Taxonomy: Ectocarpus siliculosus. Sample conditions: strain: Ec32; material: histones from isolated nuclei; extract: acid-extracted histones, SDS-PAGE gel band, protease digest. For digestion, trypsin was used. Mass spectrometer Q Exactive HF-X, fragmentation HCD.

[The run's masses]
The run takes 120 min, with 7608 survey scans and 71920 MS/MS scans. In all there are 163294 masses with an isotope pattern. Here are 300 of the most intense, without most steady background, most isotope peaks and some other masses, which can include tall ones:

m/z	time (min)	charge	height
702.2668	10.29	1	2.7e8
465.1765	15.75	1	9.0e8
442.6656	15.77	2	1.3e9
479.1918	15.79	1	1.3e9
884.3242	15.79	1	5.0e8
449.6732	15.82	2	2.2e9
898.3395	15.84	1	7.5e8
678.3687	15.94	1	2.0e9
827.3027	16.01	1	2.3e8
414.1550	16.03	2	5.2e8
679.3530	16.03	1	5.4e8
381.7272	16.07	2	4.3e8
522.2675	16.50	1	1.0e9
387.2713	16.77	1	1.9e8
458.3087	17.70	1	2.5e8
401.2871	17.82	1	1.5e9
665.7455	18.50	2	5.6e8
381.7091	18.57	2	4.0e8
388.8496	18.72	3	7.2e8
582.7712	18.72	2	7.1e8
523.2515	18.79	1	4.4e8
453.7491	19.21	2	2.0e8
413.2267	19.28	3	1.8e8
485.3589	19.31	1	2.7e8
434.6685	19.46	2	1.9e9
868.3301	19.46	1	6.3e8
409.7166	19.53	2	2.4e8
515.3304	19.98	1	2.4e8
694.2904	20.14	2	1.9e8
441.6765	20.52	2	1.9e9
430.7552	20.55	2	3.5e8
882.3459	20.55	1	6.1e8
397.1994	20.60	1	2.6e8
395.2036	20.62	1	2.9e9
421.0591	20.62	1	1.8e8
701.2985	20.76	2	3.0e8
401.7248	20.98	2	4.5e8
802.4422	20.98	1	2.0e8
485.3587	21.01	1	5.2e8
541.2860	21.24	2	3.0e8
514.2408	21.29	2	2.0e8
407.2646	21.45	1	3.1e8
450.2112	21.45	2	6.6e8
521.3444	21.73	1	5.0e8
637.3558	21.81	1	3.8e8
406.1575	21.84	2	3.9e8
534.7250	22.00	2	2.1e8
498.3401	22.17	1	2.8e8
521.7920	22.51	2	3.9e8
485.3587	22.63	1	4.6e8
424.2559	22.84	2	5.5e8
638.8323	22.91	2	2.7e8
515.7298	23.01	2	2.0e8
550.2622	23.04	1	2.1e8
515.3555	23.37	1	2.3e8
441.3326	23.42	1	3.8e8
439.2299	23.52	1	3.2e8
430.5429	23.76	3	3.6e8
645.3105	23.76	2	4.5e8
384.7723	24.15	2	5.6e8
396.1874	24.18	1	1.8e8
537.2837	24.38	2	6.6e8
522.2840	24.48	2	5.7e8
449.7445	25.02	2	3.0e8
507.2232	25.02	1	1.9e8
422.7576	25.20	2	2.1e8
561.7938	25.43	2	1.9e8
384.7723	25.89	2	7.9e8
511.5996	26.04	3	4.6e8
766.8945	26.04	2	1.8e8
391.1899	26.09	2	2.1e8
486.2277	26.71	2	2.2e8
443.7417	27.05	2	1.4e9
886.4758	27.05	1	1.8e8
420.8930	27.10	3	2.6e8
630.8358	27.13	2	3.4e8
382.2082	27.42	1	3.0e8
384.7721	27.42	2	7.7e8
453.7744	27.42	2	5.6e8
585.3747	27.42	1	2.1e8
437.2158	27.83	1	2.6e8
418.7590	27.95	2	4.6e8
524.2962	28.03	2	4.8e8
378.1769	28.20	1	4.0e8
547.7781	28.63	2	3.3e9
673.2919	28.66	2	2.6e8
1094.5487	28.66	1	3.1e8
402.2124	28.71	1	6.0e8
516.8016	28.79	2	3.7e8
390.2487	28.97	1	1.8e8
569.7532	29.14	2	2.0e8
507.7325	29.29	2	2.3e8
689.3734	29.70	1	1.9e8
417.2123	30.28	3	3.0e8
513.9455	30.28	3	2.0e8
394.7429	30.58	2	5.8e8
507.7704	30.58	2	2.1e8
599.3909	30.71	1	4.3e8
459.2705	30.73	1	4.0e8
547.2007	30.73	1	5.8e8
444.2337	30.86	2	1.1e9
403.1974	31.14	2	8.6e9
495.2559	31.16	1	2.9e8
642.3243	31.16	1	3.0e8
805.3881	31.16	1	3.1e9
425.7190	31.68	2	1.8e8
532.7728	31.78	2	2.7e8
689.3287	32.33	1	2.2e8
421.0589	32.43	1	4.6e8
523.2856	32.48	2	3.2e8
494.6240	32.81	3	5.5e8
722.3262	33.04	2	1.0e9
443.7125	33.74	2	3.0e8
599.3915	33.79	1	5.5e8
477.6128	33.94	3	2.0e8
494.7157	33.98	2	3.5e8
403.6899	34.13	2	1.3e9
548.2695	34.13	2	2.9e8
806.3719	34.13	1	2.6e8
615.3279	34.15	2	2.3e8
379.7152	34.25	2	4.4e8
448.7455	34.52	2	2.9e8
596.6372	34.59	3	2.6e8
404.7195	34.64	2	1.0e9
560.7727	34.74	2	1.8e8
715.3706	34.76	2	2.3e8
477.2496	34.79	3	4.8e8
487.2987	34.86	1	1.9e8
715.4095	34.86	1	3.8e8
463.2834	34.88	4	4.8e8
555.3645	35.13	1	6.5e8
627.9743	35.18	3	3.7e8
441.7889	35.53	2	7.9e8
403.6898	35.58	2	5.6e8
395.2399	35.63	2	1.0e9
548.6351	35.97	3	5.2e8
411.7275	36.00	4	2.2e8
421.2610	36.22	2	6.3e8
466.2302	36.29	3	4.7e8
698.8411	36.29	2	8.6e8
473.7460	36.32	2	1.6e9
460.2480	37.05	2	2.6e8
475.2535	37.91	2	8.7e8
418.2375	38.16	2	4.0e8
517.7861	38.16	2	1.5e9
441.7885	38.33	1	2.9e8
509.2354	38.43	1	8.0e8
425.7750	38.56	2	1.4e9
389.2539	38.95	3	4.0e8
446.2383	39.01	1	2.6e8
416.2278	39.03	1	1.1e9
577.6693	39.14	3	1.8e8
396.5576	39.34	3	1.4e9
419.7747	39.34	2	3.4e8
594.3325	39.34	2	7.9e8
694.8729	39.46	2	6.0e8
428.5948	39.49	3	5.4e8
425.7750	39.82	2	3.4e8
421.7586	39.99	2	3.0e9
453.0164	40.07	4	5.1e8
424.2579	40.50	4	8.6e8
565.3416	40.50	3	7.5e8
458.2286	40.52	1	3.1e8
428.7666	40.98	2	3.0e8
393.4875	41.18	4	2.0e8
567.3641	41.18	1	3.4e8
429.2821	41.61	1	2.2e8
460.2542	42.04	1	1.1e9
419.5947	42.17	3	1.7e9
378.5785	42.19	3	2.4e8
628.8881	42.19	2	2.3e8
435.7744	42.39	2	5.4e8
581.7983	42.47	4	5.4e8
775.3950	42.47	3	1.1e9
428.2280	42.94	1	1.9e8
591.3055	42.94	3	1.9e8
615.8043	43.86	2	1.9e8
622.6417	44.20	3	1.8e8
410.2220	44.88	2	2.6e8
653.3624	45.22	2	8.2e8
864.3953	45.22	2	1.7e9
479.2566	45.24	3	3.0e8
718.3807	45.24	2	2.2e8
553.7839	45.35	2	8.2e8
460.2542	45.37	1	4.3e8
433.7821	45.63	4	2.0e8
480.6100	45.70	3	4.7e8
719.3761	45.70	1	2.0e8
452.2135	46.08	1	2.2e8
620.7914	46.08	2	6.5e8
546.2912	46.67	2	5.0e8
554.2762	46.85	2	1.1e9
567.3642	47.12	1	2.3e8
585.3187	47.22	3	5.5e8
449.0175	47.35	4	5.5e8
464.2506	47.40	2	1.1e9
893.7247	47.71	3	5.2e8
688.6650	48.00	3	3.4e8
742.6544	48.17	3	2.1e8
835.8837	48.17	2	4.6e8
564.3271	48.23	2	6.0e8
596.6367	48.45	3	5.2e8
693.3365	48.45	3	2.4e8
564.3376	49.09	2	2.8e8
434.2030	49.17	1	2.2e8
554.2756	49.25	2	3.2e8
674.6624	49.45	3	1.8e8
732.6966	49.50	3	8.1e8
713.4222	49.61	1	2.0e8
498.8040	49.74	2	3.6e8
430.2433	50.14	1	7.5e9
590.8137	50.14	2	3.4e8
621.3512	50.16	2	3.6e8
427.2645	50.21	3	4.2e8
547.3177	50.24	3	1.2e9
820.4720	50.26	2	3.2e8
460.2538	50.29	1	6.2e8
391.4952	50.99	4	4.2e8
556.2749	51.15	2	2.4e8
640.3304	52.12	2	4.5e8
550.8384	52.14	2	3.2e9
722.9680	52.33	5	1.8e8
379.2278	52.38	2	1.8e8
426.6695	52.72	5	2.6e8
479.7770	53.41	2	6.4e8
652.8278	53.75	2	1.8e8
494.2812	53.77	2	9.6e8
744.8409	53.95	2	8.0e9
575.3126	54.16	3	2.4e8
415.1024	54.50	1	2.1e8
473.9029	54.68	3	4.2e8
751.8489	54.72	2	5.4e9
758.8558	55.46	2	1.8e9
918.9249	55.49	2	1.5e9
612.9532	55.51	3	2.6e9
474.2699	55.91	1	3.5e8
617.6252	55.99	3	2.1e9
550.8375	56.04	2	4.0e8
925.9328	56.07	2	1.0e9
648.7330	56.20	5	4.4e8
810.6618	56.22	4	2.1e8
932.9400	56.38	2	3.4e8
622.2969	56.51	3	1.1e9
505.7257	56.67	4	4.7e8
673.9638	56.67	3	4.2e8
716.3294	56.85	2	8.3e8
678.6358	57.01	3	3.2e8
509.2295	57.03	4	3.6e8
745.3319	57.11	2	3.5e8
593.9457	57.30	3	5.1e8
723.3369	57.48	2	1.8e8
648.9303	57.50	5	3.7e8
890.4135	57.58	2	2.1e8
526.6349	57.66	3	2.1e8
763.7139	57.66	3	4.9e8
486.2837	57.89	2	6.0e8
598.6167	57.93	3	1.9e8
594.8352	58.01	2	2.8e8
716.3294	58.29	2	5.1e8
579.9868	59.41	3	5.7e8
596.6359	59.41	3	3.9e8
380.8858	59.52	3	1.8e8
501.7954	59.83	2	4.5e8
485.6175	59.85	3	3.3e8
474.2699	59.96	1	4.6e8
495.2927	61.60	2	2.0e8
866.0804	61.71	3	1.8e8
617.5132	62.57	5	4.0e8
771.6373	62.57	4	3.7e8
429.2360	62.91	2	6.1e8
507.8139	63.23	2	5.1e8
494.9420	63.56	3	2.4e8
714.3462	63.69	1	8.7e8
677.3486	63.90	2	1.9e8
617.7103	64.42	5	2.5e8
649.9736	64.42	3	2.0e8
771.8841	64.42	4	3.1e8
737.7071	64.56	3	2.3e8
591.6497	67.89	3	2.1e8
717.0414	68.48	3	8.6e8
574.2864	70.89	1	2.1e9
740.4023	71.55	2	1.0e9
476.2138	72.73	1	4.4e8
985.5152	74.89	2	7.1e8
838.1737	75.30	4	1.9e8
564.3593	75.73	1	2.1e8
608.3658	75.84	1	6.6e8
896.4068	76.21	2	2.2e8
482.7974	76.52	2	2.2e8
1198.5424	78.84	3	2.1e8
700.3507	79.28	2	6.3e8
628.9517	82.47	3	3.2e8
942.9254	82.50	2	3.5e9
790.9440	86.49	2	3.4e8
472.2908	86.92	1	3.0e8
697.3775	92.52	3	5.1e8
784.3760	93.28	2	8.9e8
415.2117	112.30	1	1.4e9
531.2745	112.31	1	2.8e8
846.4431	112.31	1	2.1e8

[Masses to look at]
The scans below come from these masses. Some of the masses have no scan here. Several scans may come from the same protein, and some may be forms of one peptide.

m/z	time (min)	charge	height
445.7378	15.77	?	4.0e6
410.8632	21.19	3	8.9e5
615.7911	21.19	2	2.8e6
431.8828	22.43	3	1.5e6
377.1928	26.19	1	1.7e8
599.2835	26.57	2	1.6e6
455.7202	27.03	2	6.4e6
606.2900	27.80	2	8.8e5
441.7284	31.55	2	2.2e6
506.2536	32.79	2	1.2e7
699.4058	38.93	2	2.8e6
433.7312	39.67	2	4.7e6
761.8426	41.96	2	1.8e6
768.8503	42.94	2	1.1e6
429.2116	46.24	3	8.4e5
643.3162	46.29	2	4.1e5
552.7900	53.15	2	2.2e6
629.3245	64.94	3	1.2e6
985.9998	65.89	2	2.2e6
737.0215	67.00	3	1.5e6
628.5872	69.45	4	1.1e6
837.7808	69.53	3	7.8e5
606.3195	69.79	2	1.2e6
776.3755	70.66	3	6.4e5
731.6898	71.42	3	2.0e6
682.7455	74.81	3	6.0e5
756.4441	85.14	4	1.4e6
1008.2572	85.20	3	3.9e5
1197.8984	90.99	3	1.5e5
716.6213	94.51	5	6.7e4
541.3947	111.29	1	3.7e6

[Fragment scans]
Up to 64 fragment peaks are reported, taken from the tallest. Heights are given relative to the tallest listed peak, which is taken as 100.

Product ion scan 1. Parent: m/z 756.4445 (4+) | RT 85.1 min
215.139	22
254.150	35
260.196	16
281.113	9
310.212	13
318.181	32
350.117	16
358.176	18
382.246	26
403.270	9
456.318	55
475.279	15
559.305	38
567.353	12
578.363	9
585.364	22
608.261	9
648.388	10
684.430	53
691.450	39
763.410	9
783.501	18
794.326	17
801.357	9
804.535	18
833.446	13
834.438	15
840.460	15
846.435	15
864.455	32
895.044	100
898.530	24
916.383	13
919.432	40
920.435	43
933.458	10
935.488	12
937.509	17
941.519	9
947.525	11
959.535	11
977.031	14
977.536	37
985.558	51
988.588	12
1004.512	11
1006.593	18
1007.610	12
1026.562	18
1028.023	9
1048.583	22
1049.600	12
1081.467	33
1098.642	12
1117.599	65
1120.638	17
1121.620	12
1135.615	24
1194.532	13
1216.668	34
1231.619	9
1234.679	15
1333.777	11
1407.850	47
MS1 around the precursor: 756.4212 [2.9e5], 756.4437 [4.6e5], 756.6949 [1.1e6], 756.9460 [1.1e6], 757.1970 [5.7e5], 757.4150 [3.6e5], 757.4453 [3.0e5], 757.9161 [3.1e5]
Peak identities:
y17++: 895.044
b11-H2O: 1117.599
y4: 456.318
y6: 684.430
y9: 985.558
y13: 1407.850
b11-H2O++: 559.305
b9: 977.536
VPG internal: 254.150
b12-H2O: 1216.668
b8: 864.455
PGVK internal: 382.246
b11: 1135.615
y8: 898.530
y5: 585.364
b10: 1048.583
TL internal: 215.139
y7: 783.501
b22++: 1120.638
y2: 260.196
b8-H2O: 846.435
b12: 1234.679
PVI internal: 310.212
y10: 1098.642
y5-H2O: 567.353
b9-H2O: 959.535
b6: 648.388
PGVKPV internal: 578.363
b7: 763.410
Interpretation: IGQVHLDTLASVPGVKPVIISDVVEPVLK 99%

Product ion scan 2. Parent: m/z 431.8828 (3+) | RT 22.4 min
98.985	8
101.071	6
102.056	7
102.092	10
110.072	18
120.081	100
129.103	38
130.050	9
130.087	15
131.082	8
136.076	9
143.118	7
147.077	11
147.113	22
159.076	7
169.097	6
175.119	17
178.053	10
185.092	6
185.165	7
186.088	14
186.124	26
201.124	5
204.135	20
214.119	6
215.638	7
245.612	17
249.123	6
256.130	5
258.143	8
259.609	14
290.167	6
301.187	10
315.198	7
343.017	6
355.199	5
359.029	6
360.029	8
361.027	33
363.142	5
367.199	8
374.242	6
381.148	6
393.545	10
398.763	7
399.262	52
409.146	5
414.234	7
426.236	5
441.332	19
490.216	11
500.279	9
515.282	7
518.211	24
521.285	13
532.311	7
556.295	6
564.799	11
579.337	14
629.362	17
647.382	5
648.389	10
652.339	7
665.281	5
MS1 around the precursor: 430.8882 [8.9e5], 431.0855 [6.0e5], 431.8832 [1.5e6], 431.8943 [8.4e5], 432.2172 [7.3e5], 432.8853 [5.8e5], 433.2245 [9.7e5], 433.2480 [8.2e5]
Peak identities:
immonium F: 120.081
y1-H2O: 129.103
b4: 518.211
y1: 147.113
immonium H: 110.072
y6: 629.362
y1-NH3: 130.087
b4++: 259.609
a4: 490.216
y2-NH3: 258.143
y5-NH3: 515.282
immonium E: 102.056
y5: 532.311
y3: 374.242
b3: 381.148
immonium Q: 101.071
b5: 665.281
PSA internal: 256.130
b3-H2O: 363.142
PSAV internal: 355.199
Interpretation: HENHFPSAVQK 99%

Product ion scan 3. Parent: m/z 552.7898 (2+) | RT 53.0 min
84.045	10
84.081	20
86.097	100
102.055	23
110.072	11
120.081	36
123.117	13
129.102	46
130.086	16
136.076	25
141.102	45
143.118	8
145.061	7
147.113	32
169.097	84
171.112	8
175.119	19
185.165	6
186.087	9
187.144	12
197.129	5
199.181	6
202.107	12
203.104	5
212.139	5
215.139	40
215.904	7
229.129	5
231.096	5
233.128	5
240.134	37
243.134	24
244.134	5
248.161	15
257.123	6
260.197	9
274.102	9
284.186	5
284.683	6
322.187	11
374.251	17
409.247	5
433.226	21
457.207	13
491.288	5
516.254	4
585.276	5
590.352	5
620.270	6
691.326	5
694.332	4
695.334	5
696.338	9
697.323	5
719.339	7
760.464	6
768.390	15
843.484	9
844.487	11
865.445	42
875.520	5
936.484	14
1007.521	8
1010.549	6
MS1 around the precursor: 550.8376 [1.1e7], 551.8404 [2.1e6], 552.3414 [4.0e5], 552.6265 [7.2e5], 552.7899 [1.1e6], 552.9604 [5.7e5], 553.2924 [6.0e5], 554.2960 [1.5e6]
Peak identities:
b2: 169.097
y1-H2O: 129.102
a2: 141.102
y7: 865.445
b3: 240.134
immonium F: 120.081
y1: 147.113
immonium Y: 136.076
y7++: 433.226
immonium K-NH3: 84.081
y1-NH3: 130.086
y6: 768.390
y8: 936.484
PPFD internal: 457.207
b7: 696.338
y9: 1007.521
PPFDYV internal: 719.339
PPFDY internal: 620.270
a3: 212.139
y3: 409.247
Interpretation: PAAPPFDYVK 99%

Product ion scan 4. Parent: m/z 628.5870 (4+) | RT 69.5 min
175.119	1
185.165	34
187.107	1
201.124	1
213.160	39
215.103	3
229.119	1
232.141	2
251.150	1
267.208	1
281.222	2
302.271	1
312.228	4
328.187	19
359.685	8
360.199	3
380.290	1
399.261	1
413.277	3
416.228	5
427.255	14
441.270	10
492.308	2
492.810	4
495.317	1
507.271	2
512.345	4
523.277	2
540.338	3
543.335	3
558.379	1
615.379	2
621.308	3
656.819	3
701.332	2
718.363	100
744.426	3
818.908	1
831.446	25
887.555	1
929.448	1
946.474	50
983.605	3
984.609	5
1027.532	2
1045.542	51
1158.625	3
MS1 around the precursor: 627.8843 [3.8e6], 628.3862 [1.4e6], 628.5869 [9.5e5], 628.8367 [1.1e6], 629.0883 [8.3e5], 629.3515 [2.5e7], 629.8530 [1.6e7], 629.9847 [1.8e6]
Peak identities:
y7: 744.426
b11++: 656.819
y6: 615.379
b2: 251.150
b15-H2O++: 818.908
y2-NH3: 201.124
Interpretation: HIFC[Carbamidomethyl]EKPIATDLAGTIEAVQVAK 60%
Another precursor seems to contribute: VLVDLPNFQGR (2+), giving y1 175.119, b2 213.160, y2 232.141, b3 312.228, y3 360.199, b4 427.255, y4 507.271, b5 540.338, y5 621.308, y6 718.363, y7 831.446, y8 946.474, y9 1045.542, y10 1158.625

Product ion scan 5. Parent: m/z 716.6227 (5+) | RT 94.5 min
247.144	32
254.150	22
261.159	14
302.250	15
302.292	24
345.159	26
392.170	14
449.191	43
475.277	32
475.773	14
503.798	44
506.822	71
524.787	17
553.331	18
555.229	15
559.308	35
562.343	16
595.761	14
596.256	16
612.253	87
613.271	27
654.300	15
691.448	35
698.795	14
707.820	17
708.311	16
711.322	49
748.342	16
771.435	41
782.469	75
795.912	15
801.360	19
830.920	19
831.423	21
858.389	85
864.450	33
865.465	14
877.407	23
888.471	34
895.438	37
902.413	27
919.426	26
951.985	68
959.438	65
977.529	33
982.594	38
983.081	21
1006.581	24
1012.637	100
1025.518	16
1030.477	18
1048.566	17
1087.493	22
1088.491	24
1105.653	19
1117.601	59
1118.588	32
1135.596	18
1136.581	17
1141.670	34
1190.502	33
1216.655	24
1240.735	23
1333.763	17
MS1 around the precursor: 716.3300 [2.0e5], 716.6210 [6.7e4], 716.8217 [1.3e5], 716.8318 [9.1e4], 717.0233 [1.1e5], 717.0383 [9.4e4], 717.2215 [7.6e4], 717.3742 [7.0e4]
Relative to scan 1, the neutral mass is about 556.33 Da heavier. The peaks in common include scan 1's b8, b9, b10 and b11. Moved by the same mass: that scan's y4 to 1012.637 (y9 here), y5 to 1141.670 (y10 here), y6 to 1240.735 (y11 here).
Peak identities:
y9: 1012.637
y22+++: 782.469
y9++: 506.822
b11-H2O: 1117.601
y14++: 771.435
y10: 1141.670
b8: 864.450
b9: 977.529
b11-NH3: 1118.588
b12-H2O: 1216.655
y11: 1240.735
b11: 1135.596
b10: 1048.566
b10++: 524.787
y10-H2O++: 562.343
Interpretation: IGQVHLDTLASVPGVKPVIISDVVEPVLKVVTEK 90%

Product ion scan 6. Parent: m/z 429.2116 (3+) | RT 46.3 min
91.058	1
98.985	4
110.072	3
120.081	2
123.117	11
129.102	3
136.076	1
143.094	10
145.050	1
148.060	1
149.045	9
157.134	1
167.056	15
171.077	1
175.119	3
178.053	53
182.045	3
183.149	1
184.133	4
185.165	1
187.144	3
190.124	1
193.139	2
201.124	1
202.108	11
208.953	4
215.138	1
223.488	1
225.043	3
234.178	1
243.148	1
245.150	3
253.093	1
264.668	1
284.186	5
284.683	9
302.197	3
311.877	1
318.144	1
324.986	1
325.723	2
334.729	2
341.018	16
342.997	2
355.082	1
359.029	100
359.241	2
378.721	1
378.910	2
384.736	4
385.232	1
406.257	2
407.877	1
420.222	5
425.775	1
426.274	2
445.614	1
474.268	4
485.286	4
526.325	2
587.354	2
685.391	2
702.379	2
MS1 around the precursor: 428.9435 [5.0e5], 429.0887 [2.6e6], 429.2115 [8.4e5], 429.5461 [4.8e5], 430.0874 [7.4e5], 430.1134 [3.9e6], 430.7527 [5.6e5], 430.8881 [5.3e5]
Peak identities:
y7++: 420.222
y4: 474.268
immonium H: 110.072
y1: 175.119
y6: 702.379
y3: 359.241
y5: 587.354
precursor-CH4SO+++: 407.877
Interpretation: DM[Oxidation]AIHDLDIAR 90%

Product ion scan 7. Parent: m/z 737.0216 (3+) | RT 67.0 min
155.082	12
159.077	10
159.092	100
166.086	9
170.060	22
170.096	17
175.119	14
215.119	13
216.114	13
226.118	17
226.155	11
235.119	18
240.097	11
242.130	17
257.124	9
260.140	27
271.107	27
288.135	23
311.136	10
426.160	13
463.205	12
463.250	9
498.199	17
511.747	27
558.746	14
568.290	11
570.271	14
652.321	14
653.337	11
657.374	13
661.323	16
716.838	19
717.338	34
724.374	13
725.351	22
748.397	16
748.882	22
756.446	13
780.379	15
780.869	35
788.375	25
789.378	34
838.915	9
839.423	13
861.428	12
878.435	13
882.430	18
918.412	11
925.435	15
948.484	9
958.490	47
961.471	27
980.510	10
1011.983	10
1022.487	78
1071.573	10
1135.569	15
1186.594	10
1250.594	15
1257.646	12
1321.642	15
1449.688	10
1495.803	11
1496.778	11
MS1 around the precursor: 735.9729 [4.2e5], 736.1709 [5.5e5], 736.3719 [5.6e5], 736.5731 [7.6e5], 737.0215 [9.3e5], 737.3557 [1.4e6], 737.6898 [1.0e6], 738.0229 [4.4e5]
Peak identities:
immonium W: 159.092
y8: 1022.487
y8-CH4SO: 958.490
y13-NH3++: 780.869
y5: 717.338
y13++: 789.378
y17++: 961.471
a2: 260.140
y8++: 511.747
y6: 788.375
b2: 288.135
y12++: 725.351
y12-NH3++: 716.838
PH internal: 235.119
y15++: 882.430
y11++: 661.323
y11: 1321.642
y10: 1250.594
y13-H2O++: 780.379
y9: 1135.569
y7: 925.435
y1: 175.119
y4: 570.271
y11-H2O++: 652.321
y14++ isotope: 839.423
y6-CH4SO: 724.374
y5-CH4SO: 653.337
y9++: 568.290
y9-CH4SO: 1071.573
TG internal: 159.077
y18++: 1011.983
y10-CH4SO: 1186.594
y12: 1449.688
y14++: 838.915
QQ internal: 257.124
Interpretation: WTGTSVQQADLPHAFFM[Oxidation]TR 99%

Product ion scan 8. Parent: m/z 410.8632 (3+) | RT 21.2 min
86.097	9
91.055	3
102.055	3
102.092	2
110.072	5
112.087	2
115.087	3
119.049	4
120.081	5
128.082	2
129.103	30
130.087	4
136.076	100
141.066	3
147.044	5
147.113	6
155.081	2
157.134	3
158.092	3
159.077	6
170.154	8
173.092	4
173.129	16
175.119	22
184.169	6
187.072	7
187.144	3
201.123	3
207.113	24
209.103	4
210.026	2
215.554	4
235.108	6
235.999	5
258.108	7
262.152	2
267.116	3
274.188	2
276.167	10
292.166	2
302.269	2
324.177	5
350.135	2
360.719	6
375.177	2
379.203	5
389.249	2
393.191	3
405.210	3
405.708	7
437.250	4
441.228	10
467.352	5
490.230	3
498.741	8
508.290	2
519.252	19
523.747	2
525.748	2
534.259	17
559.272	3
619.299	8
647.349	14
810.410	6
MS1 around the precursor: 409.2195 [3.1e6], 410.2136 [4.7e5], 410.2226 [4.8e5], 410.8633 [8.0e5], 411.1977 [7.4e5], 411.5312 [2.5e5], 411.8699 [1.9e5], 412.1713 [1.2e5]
Peak identities:
immonium Y: 136.076
a2: 207.113
y1: 175.119
y4: 519.252
y9++: 534.259
y5: 647.349
y7++: 441.228
y2: 276.167
y8++: 498.741
ADA internal: 258.108
AD internal: 187.072
y6++: 405.708
y6: 810.410
AD-CO internal: 159.077
b2: 235.108
y5++: 324.177
y3: 405.210
y8-NH3++: 490.230
immonium E: 102.055
y1-NH3: 158.092
immonium R-NH3: 112.087
YK internal: 292.166
y9-NH3++: 525.748
b3: 350.135
Interpretation: YADAYKNETR 99%

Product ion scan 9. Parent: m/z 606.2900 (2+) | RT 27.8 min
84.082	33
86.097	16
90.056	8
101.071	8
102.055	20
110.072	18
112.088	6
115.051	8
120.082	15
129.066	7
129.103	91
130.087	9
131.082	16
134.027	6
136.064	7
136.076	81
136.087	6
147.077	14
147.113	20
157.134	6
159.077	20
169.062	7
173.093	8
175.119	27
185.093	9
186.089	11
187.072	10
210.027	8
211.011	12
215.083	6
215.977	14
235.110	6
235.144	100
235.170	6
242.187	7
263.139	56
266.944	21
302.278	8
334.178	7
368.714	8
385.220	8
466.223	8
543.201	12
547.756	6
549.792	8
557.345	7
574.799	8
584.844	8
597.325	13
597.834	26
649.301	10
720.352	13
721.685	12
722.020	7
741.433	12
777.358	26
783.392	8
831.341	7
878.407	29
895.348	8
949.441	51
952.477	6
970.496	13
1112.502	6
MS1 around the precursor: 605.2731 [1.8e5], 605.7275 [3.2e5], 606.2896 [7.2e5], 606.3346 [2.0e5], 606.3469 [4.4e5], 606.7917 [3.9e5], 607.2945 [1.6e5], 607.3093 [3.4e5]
Peak identities:
a2: 235.144
y1-H2O: 129.103
immonium Y: 136.076
b2: 263.139
y9: 949.441
immonium K-NH3: 84.082
y8: 878.407
y7: 777.358
y1: 147.113
y5: 649.301
y1-NH3: 130.087
y9-H2O++: 466.223
b3: 334.178
y10: 1112.502
y10-H2O++: 547.756
Interpretation: VYATGAC[Propionamide]NVDK 70%

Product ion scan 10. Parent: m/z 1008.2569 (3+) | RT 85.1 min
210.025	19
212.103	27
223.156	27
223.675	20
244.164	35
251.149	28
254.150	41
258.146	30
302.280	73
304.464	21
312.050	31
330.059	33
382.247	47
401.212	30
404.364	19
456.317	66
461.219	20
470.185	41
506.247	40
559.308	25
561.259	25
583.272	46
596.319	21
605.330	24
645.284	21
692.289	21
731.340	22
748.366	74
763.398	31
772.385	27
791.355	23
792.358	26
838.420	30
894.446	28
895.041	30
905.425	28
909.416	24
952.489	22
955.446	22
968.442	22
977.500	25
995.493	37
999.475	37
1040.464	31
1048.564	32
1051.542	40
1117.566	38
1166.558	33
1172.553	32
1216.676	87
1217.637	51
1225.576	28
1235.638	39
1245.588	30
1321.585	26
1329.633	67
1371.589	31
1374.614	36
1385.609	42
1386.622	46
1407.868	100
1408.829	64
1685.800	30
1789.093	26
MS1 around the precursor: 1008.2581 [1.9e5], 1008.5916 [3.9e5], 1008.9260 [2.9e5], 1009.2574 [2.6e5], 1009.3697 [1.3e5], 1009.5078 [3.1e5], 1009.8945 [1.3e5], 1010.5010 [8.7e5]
The same neutral mass as scan 1, at another charge and at about the same time. Shared peaks include that scan's b7, b10, y4, y13 and y17++.
Peak identities:
y13: 1407.868
b12-H2O: 1216.676
y4: 456.317
b12-NH3: 1217.637
b10: 1048.564
b7: 763.398
y17++: 895.041
y17: 1789.093
b11-H2O++: 559.308
Interpretation: IGQVHLDTLASVPGVKPVIISDVVEPVLK 60%

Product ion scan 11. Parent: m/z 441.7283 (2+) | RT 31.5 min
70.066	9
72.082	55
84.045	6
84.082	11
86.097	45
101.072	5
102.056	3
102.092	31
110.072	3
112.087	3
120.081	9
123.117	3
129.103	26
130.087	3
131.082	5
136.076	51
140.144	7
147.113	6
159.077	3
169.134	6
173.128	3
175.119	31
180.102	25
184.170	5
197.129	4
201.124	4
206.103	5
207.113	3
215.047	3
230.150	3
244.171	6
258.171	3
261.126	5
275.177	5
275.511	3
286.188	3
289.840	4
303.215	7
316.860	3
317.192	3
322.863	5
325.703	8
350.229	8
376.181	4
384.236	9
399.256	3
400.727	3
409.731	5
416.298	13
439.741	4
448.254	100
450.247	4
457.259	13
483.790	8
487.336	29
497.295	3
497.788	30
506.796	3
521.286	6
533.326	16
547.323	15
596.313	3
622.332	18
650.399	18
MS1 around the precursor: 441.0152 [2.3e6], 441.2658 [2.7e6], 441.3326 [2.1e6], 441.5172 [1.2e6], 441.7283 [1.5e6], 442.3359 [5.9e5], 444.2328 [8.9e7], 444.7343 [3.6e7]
Peak identities:
immonium L/I: 86.097
y1: 175.119
y5: 622.332
immonium F: 120.081
y4: 521.286
immonium Q-NH3: 84.045
b2: 261.126
precursor-CH4SO++: 409.731
immonium Q: 101.072
y3: 450.247
y6-H2O++: 376.181
b2-CH4SO: 197.129
immonium R-NH3: 112.087
Interpretation: LM[Oxidation]TAFQR 99%

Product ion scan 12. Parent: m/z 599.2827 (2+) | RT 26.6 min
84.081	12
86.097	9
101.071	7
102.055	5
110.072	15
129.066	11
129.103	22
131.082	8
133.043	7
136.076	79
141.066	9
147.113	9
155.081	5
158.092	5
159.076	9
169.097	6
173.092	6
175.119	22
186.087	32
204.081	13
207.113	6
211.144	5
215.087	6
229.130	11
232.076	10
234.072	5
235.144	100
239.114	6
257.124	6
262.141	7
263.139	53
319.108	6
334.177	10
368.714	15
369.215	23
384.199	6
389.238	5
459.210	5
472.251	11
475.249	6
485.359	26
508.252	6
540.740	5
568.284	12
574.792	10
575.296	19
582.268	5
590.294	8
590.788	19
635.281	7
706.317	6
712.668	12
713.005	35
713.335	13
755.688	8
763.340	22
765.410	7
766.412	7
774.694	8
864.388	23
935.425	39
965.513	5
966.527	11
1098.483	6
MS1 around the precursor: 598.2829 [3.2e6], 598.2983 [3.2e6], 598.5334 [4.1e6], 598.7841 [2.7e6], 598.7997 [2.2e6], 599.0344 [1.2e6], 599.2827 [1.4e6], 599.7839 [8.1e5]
Peak identities:
a2: 235.144
immonium Y: 136.076
b2: 263.139
y9: 935.425
y8: 864.388
y1-H2O: 129.103
y7: 763.340
AC[Carbamidomethyl]-CO internal: 204.081
immonium K-NH3: 84.081
GA internal: 129.066
b3: 334.177
AC[Carbamidomethyl] internal: 232.076
y1: 147.113
TG-H2O internal: 141.066
TG internal: 159.076
TG-CO internal: 131.082
y5: 635.281
GA-CO internal: 101.071
immonium C(cam): 133.043
y2: 262.141
y10: 1098.483
y6: 706.317
AT internal: 173.092
y4: 475.249
y10-H2O++: 540.740
y9-H2O++: 459.210
AT-H2O internal: 155.081
Interpretation: VYATGAC[Carbamidomethyl]NVDK 99%

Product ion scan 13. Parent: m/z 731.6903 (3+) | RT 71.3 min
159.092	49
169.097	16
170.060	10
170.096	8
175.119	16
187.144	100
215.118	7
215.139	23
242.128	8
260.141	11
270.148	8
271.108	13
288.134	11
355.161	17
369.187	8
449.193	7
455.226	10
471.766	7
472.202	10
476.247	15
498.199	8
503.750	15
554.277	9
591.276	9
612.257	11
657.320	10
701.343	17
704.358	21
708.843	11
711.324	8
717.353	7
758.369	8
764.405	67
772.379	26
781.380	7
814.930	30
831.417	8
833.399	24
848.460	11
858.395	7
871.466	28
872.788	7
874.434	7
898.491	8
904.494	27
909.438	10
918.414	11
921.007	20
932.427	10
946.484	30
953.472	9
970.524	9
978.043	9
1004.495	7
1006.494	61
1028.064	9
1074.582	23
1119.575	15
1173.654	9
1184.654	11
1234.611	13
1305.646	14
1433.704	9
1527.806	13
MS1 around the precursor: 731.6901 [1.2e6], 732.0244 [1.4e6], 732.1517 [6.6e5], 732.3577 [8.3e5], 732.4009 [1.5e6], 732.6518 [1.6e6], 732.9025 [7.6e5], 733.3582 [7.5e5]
Against scan 7, the neutral mass is about 15.99 Da lighter. The peaks in common include that scan's b2 and y1. Moved by the same mass: that scan's y4 to 554.277, y5 to 701.343, y6 to 772.379, y7 to 909.438, y8 to 1006.494.
Peak identities:
y8: 1006.494
immonium W: 159.092
y6: 772.379
y5: 701.343
y1: 175.119
y9: 1119.575
y8++: 503.750
y11: 1305.646
y10: 1234.611
y12-NH3++: 708.843
b2: 288.134
a2: 260.141
y7: 909.438
y7++: 455.226
y4: 554.277
y17++: 953.472
y12: 1433.704
y13++: 781.380
y15++: 874.434
y12++: 717.353
Interpretation: WTGTSVQQADLPHAFFMTR 99%

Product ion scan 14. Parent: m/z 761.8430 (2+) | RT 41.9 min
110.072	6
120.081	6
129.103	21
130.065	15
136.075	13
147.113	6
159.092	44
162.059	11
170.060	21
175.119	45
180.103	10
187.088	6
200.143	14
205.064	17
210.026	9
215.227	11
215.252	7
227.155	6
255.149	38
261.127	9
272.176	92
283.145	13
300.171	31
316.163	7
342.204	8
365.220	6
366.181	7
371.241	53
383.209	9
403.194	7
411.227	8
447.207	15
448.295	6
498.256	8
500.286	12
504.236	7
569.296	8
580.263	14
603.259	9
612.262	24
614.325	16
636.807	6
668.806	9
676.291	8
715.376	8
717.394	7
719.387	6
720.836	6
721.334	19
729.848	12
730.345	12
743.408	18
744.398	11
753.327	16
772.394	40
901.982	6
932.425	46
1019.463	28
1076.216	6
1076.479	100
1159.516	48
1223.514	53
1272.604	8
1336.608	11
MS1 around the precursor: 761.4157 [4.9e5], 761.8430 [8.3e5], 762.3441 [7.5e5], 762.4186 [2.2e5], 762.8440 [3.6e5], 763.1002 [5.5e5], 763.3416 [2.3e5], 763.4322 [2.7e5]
Peak identities:
y10: 1076.479
a2: 272.176
y11: 1223.514
y3: 371.241
y11-CH4SO: 1159.516
y8: 932.425
y1: 175.119
immonium W: 159.092
y7: 772.394
b2: 300.171
y9: 1019.463
y11++: 612.262
M[Oxidation]G internal: 205.064
y5: 614.325
precursor-NH3++: 753.327
b3: 447.207
y11-CH4SO++: 580.263
y4: 500.286
precursor-CH4SO++: 729.848
precursor-CH4SO++ isotope: 730.345
y12: 1336.608
y12++: 668.806
LM[Oxidation] internal: 261.127
b3-CH4SO: 383.209
y11-H2O++: 603.259
y12-CH4SO: 1272.604
y6: 715.376
b4: 504.236
y12-CH4SO++: 636.807
Interpretation: WLM[Oxidation]GSC[Carbamidomethyl]GTNEPVR 99%

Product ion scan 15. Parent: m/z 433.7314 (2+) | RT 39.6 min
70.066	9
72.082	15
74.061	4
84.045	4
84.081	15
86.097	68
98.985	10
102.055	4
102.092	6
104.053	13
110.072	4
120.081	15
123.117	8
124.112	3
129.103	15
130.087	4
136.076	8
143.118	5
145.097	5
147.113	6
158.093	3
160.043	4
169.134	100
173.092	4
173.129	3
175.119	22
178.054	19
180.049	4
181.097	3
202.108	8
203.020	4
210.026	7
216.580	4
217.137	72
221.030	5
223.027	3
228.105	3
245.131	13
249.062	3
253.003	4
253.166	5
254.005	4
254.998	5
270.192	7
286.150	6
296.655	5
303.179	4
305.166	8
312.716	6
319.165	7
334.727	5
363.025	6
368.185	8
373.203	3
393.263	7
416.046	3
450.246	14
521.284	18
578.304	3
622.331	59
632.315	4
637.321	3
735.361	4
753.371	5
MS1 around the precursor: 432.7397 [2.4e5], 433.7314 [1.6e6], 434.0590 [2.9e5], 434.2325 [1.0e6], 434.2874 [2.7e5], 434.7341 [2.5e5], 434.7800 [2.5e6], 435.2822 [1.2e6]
Against scan 11, the neutral mass is about 15.99 Da lighter. The peaks in common include scan 11's y1, y3, y4 and y5. Moved by the same mass: scan 11's b2 to 245.131.
Peak identities:
a2: 217.137
immonium L/I: 86.097
y5: 622.331
y1: 175.119
y4: 521.284
immonium F: 120.081
y3: 450.246
b2: 245.131
immonium M: 104.053
y6-H2O++: 368.185
y2-NH3: 286.150
TA-CO internal: 145.097
y6: 753.371
y6-H2O: 735.361
immonium Q-NH3: 84.045
TA internal: 173.092
y2: 303.179
immonium T: 74.061
y1-NH3: 158.093
Interpretation: LMTAFQR 99%

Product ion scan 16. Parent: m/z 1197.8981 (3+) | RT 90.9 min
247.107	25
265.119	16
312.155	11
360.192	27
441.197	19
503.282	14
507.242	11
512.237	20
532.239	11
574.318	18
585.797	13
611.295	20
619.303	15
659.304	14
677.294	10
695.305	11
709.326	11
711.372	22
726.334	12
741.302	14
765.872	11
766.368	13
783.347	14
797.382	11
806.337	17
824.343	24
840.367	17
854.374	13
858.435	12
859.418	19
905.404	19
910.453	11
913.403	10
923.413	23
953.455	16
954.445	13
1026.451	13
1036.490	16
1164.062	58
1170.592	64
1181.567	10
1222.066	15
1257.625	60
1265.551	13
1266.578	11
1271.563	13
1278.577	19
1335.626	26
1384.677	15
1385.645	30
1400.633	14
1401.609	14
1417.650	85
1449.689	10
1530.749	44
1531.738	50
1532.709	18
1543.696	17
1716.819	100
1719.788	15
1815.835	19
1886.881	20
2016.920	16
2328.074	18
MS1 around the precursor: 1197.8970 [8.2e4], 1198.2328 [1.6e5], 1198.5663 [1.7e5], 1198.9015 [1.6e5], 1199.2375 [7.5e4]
Peak identities:
y14: 1716.819
y12: 1417.650
y10: 1170.592
y11: 1257.625
y20++: 1164.062
y13: 1530.749
b3-H2O: 360.192
b2-H2O: 247.107
b7: 824.343
b8: 923.413
y6: 711.372
PDVEA internal: 512.237
b8-H2O: 905.404
PDVE internal: 441.197
y22++: 1278.577
y5: 574.318
b7-H2O: 806.337
b2: 265.119
b9: 1036.490
y24++: 1384.677
y12-NH3: 1400.633
y4: 503.282
b11: 1265.551
y13++ isotope: 766.368
y10++: 585.797
y7: 858.435
b4: 507.242
b6: 695.305
PDV internal: 312.155
y13++: 765.872
y12++: 709.326
b6-H2O: 677.294
Interpretation: YTLEGMEVINDPDVEAVWIC[Carbamidomethyl]SPSQFHADQIK 99%

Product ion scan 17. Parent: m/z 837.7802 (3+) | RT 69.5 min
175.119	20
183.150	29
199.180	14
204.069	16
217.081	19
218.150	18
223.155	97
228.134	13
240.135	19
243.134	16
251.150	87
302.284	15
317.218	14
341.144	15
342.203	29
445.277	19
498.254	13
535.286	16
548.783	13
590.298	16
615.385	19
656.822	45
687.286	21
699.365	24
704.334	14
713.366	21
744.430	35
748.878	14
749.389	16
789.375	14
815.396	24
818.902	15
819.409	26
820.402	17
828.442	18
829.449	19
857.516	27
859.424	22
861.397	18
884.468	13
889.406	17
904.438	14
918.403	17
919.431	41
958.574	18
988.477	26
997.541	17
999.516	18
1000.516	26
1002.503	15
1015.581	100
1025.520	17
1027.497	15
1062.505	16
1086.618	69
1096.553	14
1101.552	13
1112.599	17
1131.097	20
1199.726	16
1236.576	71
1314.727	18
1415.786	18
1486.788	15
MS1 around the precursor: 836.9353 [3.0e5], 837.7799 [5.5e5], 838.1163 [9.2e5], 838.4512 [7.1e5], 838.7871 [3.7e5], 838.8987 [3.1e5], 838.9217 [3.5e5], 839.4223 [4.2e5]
Peak identities:
y10: 1015.581
a2: 223.155
b2: 251.150
y11: 1086.618
b11++: 656.822
y7: 744.430
y8: 857.516
b15-NH3++: 819.409
b6: 815.396
b5: 687.286
b12++: 713.366
y21++: 1131.097
y6: 615.385
TD internal: 217.081
y4: 445.277
y13: 1314.727
y2: 218.150
y9: 958.574
y14: 1415.786
b8: 1025.520
IE internal: 243.134
b10-H2O++: 590.298
y15: 1486.788
b15-H2O++: 818.902
y3: 317.218
b13++: 748.878
b9: 1096.553
PIATD internal: 498.254
b9++: 548.783
VQ internal: 228.134
b16++: 884.468
Interpretation: HIFC[Carbamidomethyl]EKPIATDLAGTIEAVQVAK 99%

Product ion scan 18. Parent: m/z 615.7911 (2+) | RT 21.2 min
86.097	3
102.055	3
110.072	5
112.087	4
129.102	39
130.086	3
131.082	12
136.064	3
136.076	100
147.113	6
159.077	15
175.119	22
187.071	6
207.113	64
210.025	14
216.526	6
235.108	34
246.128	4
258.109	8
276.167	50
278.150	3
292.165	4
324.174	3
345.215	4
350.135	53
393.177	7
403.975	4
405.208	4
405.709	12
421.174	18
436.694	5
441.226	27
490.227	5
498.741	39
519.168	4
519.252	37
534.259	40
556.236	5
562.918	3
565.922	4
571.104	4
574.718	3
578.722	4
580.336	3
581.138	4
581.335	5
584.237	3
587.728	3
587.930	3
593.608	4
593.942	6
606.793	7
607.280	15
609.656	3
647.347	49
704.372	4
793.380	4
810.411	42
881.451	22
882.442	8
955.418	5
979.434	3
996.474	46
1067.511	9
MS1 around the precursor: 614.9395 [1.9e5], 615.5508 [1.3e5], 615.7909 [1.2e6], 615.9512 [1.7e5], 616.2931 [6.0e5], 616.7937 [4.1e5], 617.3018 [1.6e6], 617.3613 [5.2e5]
Same neutral mass as scan 8, at another charge and at about the same time. Shared peaks include that scan's y4, y5, y5++, y6, y6++, y7++, y8++ and y9++.
Peak identities:
immonium Y: 136.076
a2: 207.113
b3: 350.135
y2: 276.167
y5: 647.347
y8: 996.474
y6: 810.411
y9++: 534.259
y8++: 498.741
y4: 519.252
b2: 235.108
y7++: 441.226
y7: 881.451
y1: 175.119
b4: 421.174
AD-CO internal: 159.077
precursor-NH3++: 607.280
y6++: 405.709
y9: 1067.511
ADA internal: 258.109
a4: 393.177
AD internal: 187.071
y8-NH3++: 490.227
a5: 556.236
b8: 955.418
y3: 405.208
immonium R-NH3: 112.087
YK internal: 292.165
y6-NH3: 793.380
y5++: 324.174
b5: 584.237
immonium E: 102.055
Interpretation: YADAYKNETR 99%

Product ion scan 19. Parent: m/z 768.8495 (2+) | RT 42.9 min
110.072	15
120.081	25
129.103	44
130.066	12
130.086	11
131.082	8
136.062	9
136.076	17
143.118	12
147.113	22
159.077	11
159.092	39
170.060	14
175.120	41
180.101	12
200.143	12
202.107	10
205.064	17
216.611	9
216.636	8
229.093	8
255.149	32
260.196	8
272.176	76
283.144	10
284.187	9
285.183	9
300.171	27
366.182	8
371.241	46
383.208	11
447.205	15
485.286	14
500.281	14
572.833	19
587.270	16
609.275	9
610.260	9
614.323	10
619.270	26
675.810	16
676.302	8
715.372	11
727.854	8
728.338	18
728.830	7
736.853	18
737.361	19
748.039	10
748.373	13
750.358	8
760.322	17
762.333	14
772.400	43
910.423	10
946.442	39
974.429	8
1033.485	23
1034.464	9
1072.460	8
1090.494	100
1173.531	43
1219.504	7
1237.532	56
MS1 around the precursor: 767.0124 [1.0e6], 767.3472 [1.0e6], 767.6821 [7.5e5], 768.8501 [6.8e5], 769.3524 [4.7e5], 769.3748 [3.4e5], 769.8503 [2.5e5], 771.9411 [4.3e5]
Against scan 14, this peptide measures about 14.01 Da heavier. The peaks in common include scan 14's b2, b3, y1 and y3. Shifted by that mass, divided by the ion's charge: scan 14's y8 to 946.442, y9 to 1033.485, y10 to 1090.494, y11 to 1237.532, y11++ to 619.270.
Peak identities:
y10: 1090.494
a2: 272.176
y11: 1237.532
y3: 371.241
y11-CH4SO: 1173.531
y1: 175.120
immonium W: 159.092
y8: 946.442
b2: 300.171
y11++: 619.270
y9: 1033.485
precursor-CH4SO++ isotope: 737.361
precursor-CH4SO++: 736.853
M[Oxidation]G internal: 205.064
y11-CH4SO++: 587.270
y12++: 675.810
b3: 447.205
GT internal: 159.077
b3-CH4SO: 383.208
y11-H2O++: 610.260
GT-CO internal: 131.082
Interpretation: WLM[Oxidation]GSC[Carbamidomethyl]GTNE[Methyl]PVR 60%

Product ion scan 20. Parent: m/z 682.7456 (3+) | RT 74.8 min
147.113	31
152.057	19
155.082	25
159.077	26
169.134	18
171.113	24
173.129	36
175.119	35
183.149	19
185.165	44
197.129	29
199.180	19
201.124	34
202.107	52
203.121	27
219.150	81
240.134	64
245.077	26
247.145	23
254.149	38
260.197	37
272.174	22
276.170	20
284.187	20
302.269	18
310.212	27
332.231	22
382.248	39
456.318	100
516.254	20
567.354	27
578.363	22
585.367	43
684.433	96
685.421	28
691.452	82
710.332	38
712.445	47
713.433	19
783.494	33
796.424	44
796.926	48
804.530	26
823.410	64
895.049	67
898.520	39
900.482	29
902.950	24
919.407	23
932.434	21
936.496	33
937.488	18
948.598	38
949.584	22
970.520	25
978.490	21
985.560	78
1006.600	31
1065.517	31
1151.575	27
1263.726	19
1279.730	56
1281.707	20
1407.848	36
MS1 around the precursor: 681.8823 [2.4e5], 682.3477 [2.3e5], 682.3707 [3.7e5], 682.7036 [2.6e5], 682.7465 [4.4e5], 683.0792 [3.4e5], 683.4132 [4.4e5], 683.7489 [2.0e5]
Relative to scan 1, this peptide measures about 976.53 Da lighter. Recurring here: scan 1's y4, y5, y6, y7, y8, y9, y13 and y17++. Shifted by that mass: that scan's b11 to 159.077 (b2 here).
Peak identities:
y4: 456.318
y6: 684.433
y9: 985.560
y17++: 895.049
b3-H2O: 240.134
y5: 585.367
PGVK internal: 382.248
y8: 898.520
VPG internal: 254.149
b10: 948.598
y2: 260.197
y13: 1407.848
y7: 783.494
y1: 147.113
y5-H2O: 567.354
PVI internal: 310.212
b2: 159.077
PGVKPV internal: 578.363
b13: 1263.726
Interpretation: ASVPGVKPVIISDVVEPVLK 99%

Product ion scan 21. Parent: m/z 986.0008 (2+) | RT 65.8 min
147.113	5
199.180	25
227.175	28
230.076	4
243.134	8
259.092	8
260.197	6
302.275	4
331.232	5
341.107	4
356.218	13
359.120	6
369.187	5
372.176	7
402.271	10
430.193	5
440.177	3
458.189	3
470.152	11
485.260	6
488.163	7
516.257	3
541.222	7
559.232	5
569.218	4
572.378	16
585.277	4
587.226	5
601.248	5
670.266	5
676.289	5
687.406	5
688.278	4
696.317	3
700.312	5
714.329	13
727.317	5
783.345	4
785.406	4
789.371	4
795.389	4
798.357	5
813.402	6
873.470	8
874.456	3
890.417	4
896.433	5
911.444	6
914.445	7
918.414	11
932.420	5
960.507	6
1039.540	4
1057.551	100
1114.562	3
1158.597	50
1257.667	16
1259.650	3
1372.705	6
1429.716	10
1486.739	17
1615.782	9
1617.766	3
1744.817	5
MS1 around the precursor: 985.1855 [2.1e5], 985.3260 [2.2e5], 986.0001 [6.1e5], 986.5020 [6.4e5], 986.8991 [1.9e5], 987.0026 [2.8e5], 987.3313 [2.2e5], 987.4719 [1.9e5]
Peak identities:
y11: 1057.551
y12: 1158.597
b2: 227.175
a2: 199.180
y16: 1486.739
y6: 572.378
y13: 1257.667
b7: 714.329
b3: 356.218
y15: 1429.716
y4: 402.271
y17: 1615.782
y9: 873.470
LE internal: 243.134
EE internal: 259.092
LEE internal: 372.176
b9: 914.445
b8: 813.402
y10: 960.507
y14: 1372.705
EGGD internal: 359.120
b4: 485.260
y2: 260.197
y3: 331.232
y1: 147.113
b9-H2O: 896.433
y7: 687.406
y18: 1744.817
y11-H2O: 1039.540
a8: 785.406
GGD internal: 230.076
b8-H2O: 795.389
b7-H2O: 696.317
Interpretation: ILEEGGDVTPSGEDGLAALK 99%

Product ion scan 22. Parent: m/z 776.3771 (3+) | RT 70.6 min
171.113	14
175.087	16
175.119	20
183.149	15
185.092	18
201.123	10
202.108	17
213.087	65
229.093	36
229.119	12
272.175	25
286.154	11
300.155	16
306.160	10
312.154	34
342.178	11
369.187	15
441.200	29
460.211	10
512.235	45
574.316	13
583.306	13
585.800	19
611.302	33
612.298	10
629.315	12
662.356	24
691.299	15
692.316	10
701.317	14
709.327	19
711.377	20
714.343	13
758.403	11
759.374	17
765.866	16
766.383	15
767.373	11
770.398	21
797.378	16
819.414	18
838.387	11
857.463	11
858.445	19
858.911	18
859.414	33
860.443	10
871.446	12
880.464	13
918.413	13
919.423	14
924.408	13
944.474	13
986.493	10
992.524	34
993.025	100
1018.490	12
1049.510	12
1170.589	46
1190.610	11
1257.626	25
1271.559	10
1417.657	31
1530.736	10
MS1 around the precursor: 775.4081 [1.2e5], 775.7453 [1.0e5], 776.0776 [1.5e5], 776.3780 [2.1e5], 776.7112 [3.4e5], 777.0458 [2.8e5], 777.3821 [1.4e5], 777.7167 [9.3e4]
Relative to scan 16, the neutral mass is about 1264.56 Da lighter. The peaks in common include scan 16's y7, y10, y10++, y11, y12, y12++, y13 and y13++.
Peak identities:
b2: 213.087
y10: 1170.589
b5: 512.235
b3: 312.154
b6: 611.302
y14++ isotope: 859.414
y12: 1417.657
b4: 441.200
y11: 1257.626
y6: 711.377
y10++: 585.800
y7: 858.445
y12++: 709.327
y14++: 858.911
a2: 185.092
VEA internal: 300.155
b7: 797.378
y13++: 765.866
AV internal: 171.113
a6: 583.306
y5: 574.316
VE internal: 229.119
y18-NH3++: 1049.510
y11++: 629.315
VW internal: 286.154
VE-CO internal: 201.123
y13: 1530.736
y8: 986.493
Interpretation: PDVEAVWIC[Carbamidomethyl]SPSQFHADQIK 99%

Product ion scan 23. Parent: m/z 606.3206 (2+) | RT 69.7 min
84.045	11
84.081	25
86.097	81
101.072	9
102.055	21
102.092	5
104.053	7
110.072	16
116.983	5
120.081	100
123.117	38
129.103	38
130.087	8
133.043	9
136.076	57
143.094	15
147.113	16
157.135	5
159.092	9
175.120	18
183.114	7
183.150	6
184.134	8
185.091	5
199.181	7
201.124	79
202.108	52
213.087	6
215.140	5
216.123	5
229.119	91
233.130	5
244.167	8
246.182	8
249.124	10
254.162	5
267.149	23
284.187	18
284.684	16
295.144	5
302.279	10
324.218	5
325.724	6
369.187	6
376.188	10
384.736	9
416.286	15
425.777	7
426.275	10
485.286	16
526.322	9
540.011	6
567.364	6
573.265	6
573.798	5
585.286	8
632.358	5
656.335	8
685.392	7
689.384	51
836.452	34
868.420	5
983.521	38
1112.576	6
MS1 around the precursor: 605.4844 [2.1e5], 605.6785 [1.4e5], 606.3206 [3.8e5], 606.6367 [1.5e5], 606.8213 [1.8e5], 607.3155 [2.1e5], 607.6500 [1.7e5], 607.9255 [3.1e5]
Peak identities:
immonium F: 120.081
b2: 229.119
immonium L/I: 86.097
a2: 201.124
y7: 689.384
y9: 983.521
y1-H2O: 129.103
y8: 836.452
immonium K-NH3: 84.081
FF-CO internal: 267.149
immonium E: 102.055
y1: 147.113
y4: 416.286
immonium E-H2O: 84.045
b3: 376.188
y2: 246.182
y1-NH3: 130.087
FF internal: 295.144
y6: 632.358
Interpretation: VEFFGTDGLVK 99%

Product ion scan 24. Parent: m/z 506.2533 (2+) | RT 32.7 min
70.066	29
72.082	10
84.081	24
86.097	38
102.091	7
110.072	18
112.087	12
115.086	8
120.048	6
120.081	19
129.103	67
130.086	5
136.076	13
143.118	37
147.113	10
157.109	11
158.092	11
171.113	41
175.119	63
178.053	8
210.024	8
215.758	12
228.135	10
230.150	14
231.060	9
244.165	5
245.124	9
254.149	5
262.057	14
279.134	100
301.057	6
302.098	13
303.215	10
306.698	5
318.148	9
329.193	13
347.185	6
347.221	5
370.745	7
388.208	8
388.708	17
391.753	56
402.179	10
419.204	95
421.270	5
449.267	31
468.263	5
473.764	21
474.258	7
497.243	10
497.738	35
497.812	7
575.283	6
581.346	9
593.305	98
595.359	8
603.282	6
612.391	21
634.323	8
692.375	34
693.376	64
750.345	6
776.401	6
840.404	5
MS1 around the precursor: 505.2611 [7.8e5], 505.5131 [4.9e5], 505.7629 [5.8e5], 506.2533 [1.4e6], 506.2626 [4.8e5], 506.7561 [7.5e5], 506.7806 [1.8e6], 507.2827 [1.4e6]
Peak identities:
y5: 593.305
b3: 419.204
y1: 175.119
precursor-NH3++: 497.738
immonium P: 70.066
immonium F: 120.081
immonium R-NH3: 112.087
y1-H2O: 157.109
y1-NH3: 158.092
precursor-H2O++: 497.243
b3-NH3: 402.179
y2-NH3: 245.124
b5: 603.282
Interpretation: RFDPSFSR 95%

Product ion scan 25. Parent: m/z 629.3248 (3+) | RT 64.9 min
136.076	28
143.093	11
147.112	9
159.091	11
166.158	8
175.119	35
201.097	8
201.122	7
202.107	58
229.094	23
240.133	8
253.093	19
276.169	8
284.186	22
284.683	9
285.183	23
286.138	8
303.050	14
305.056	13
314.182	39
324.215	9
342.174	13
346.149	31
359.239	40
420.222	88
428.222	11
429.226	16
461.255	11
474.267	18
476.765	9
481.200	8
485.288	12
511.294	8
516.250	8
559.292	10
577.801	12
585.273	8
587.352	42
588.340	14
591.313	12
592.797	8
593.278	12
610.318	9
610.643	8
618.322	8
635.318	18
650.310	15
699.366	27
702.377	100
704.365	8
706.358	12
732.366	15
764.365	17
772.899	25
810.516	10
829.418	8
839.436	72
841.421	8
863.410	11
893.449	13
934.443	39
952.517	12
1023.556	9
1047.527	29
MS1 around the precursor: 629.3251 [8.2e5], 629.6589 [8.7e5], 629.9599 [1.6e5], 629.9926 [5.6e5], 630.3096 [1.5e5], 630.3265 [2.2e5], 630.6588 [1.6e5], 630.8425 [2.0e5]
Compared with scan 6, this peptide measures about 600.34 Da heavier. Recurring here: scan 6's y1, y3, y4, y5, y6 and y7++.
Peak identities:
y6: 702.377
y7++: 420.222
y7: 839.436
y5: 587.352
y3: 359.239
b10: 934.443
a5: 314.182
y1: 175.119
b11: 1047.527
y12++: 699.366
y13++: 772.899
b4: 229.094
HD internal: 253.093
y4: 474.267
y11++: 635.318
b15++: 764.365
b8: 732.366
b13++: 650.310
b5: 342.174
y16+++: 591.313
y8: 952.517
y10++: 577.801
b9: 863.410
y17+++: 610.318
y8++: 476.765
y9: 1023.556
b12++: 592.797
a4: 201.097
FK internal: 276.169
HDLD internal: 481.200
Interpretation: GGGGLFKDMAIHDLDIAR 99%

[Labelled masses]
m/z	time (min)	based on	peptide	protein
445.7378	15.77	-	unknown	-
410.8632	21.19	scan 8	YADAYKNETR	Oxidoreductase, NAD-binding, myo-inositol 2-dehydrogenase (D7FHR9)
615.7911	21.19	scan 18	YADAYKNETR	Oxidoreductase, NAD-binding, myo-inositol 2-dehydrogenase (D7FHR9)
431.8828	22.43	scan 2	HENHFPSAVQK	Oxidoreductase, NAD-binding, myo-inositol 2-dehydrogenase (D7FHR9)
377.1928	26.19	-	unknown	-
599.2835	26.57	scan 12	VYATGAC[Carbamidomethyl]NVDK	Oxidoreductase, NAD-binding, myo-inositol 2-dehydrogenase (D7FHR9)
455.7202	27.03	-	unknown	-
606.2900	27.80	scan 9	VYATGAC[Propionamide]NVDK (uncertain)	Oxidoreductase, NAD-binding, myo-inositol 2-dehydrogenase (D7FHR9), if the peptide is right
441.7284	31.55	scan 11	LM[Oxidation]TAFQR	Oxidoreductase, NAD-binding, myo-inositol 2-dehydrogenase (D7FHR9)
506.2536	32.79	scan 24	RFDPSFSR	Oxidoreductase, NAD-binding, myo-inositol 2-dehydrogenase (D7FHR9)
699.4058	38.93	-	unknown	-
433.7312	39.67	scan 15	LMTAFQR	Oxidoreductase, NAD-binding, myo-inositol 2-dehydrogenase (D7FHR9)
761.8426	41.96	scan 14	WLM[Oxidation]GSC[Carbamidomethyl]GTNEPVR	Oxidoreductase, NAD-binding, myo-inositol 2-dehydrogenase (D7FHR9)
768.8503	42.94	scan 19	WLM[Oxidation]GSC[Carbamidomethyl]GTNE[Methyl]PVR (uncertain)	Oxidoreductase, NAD-binding, myo-inositol 2-dehydrogenase (D7FHR9), if the peptide is right
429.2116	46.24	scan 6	DM[Oxidation]AIHDLDIAR	Oxidoreductase, NAD-binding, myo-inositol 2-dehydrogenase (D7FHR9)
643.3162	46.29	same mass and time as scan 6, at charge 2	DM[Oxidation]AIHDLDIAR	Oxidoreductase, NAD-binding, myo-inositol 2-dehydrogenase (D7FHR9)
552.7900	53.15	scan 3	PAAPPFDYVK	Oxidoreductase, NAD-binding, myo-inositol 2-dehydrogenase (D7FHR9)
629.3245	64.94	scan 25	GGGGLFKDMAIHDLDIAR	Oxidoreductase, NAD-binding, myo-inositol 2-dehydrogenase (D7FHR9)
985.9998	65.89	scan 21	ILEEGGDVTPSGEDGLAALK	Oxidoreductase, NAD-binding, myo-inositol 2-dehydrogenase (D7FHR9)
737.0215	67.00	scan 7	WTGTSVQQADLPHAFFM[Oxidation]TR	Oxidoreductase, NAD-binding, myo-inositol 2-dehydrogenase (D7FHR9)
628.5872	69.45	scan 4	HIFC[Carbamidomethyl]EKPIATDLAGTIEAVQVAK (uncertain)	Oxidoreductase, NAD-binding, myo-inositol 2-dehydrogenase (D7FHR9), if the peptide is right
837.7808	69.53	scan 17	HIFC[Carbamidomethyl]EKPIATDLAGTIEAVQVAK	Oxidoreductase, NAD-binding, myo-inositol 2-dehydrogenase (D7FHR9)
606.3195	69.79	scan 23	VEFFGTDGLVK	Oxidoreductase, NAD-binding, myo-inositol 2-dehydrogenase (D7FHR9)
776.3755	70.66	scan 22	PDVEAVWIC[Carbamidomethyl]SPSQFHADQIK	Oxidoreductase, NAD-binding, myo-inositol 2-dehydrogenase (D7FHR9)
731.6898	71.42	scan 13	WTGTSVQQADLPHAFFMTR	Oxidoreductase, NAD-binding, myo-inositol 2-dehydrogenase (D7FHR9)
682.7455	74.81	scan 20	ASVPGVKPVIISDVVEPVLK	Oxidoreductase, NAD-binding, myo-inositol 2-dehydrogenase (D7FHR9)
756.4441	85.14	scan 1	IGQVHLDTLASVPGVKPVIISDVVEPVLK	Oxidoreductase, NAD-binding, myo-inositol 2-dehydrogenase (D7FHR9)
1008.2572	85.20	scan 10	IGQVHLDTLASVPGVKPVIISDVVEPVLK (uncertain)	Oxidoreductase, NAD-binding, myo-inositol 2-dehydrogenase (D7FHR9), if the peptide is right
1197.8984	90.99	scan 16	YTLEGMEVINDPDVEAVWIC[Carbamidomethyl]SPSQFHADQIK	Oxidoreductase, NAD-binding, myo-inositol 2-dehydrogenase (D7FHR9)
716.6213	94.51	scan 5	IGQVHLDTLASVPGVKPVIISDVVEPVLKVVTEK	Oxidoreductase, NAD-binding, myo-inositol 2-dehydrogenase (D7FHR9)
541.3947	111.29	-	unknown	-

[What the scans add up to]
- Scans 1, 2, 3, 5, 6, 7, 8, 11, 12, 13, 14, 15, 16, 17, 18, 20, 21, 22, 23, 24 and 25: 18 peptides of Oxidoreductase, NAD-binding, myo-inositol 2-dehydrogenase (Esi_0110_0059, D7FHR9). These scans cover residues 37-70, 76-106, 114-136, 142-156, 179-230, 275-325 and 330-349 of its 371 residues. Scans 4, 9, 10 and 19 may belong here too.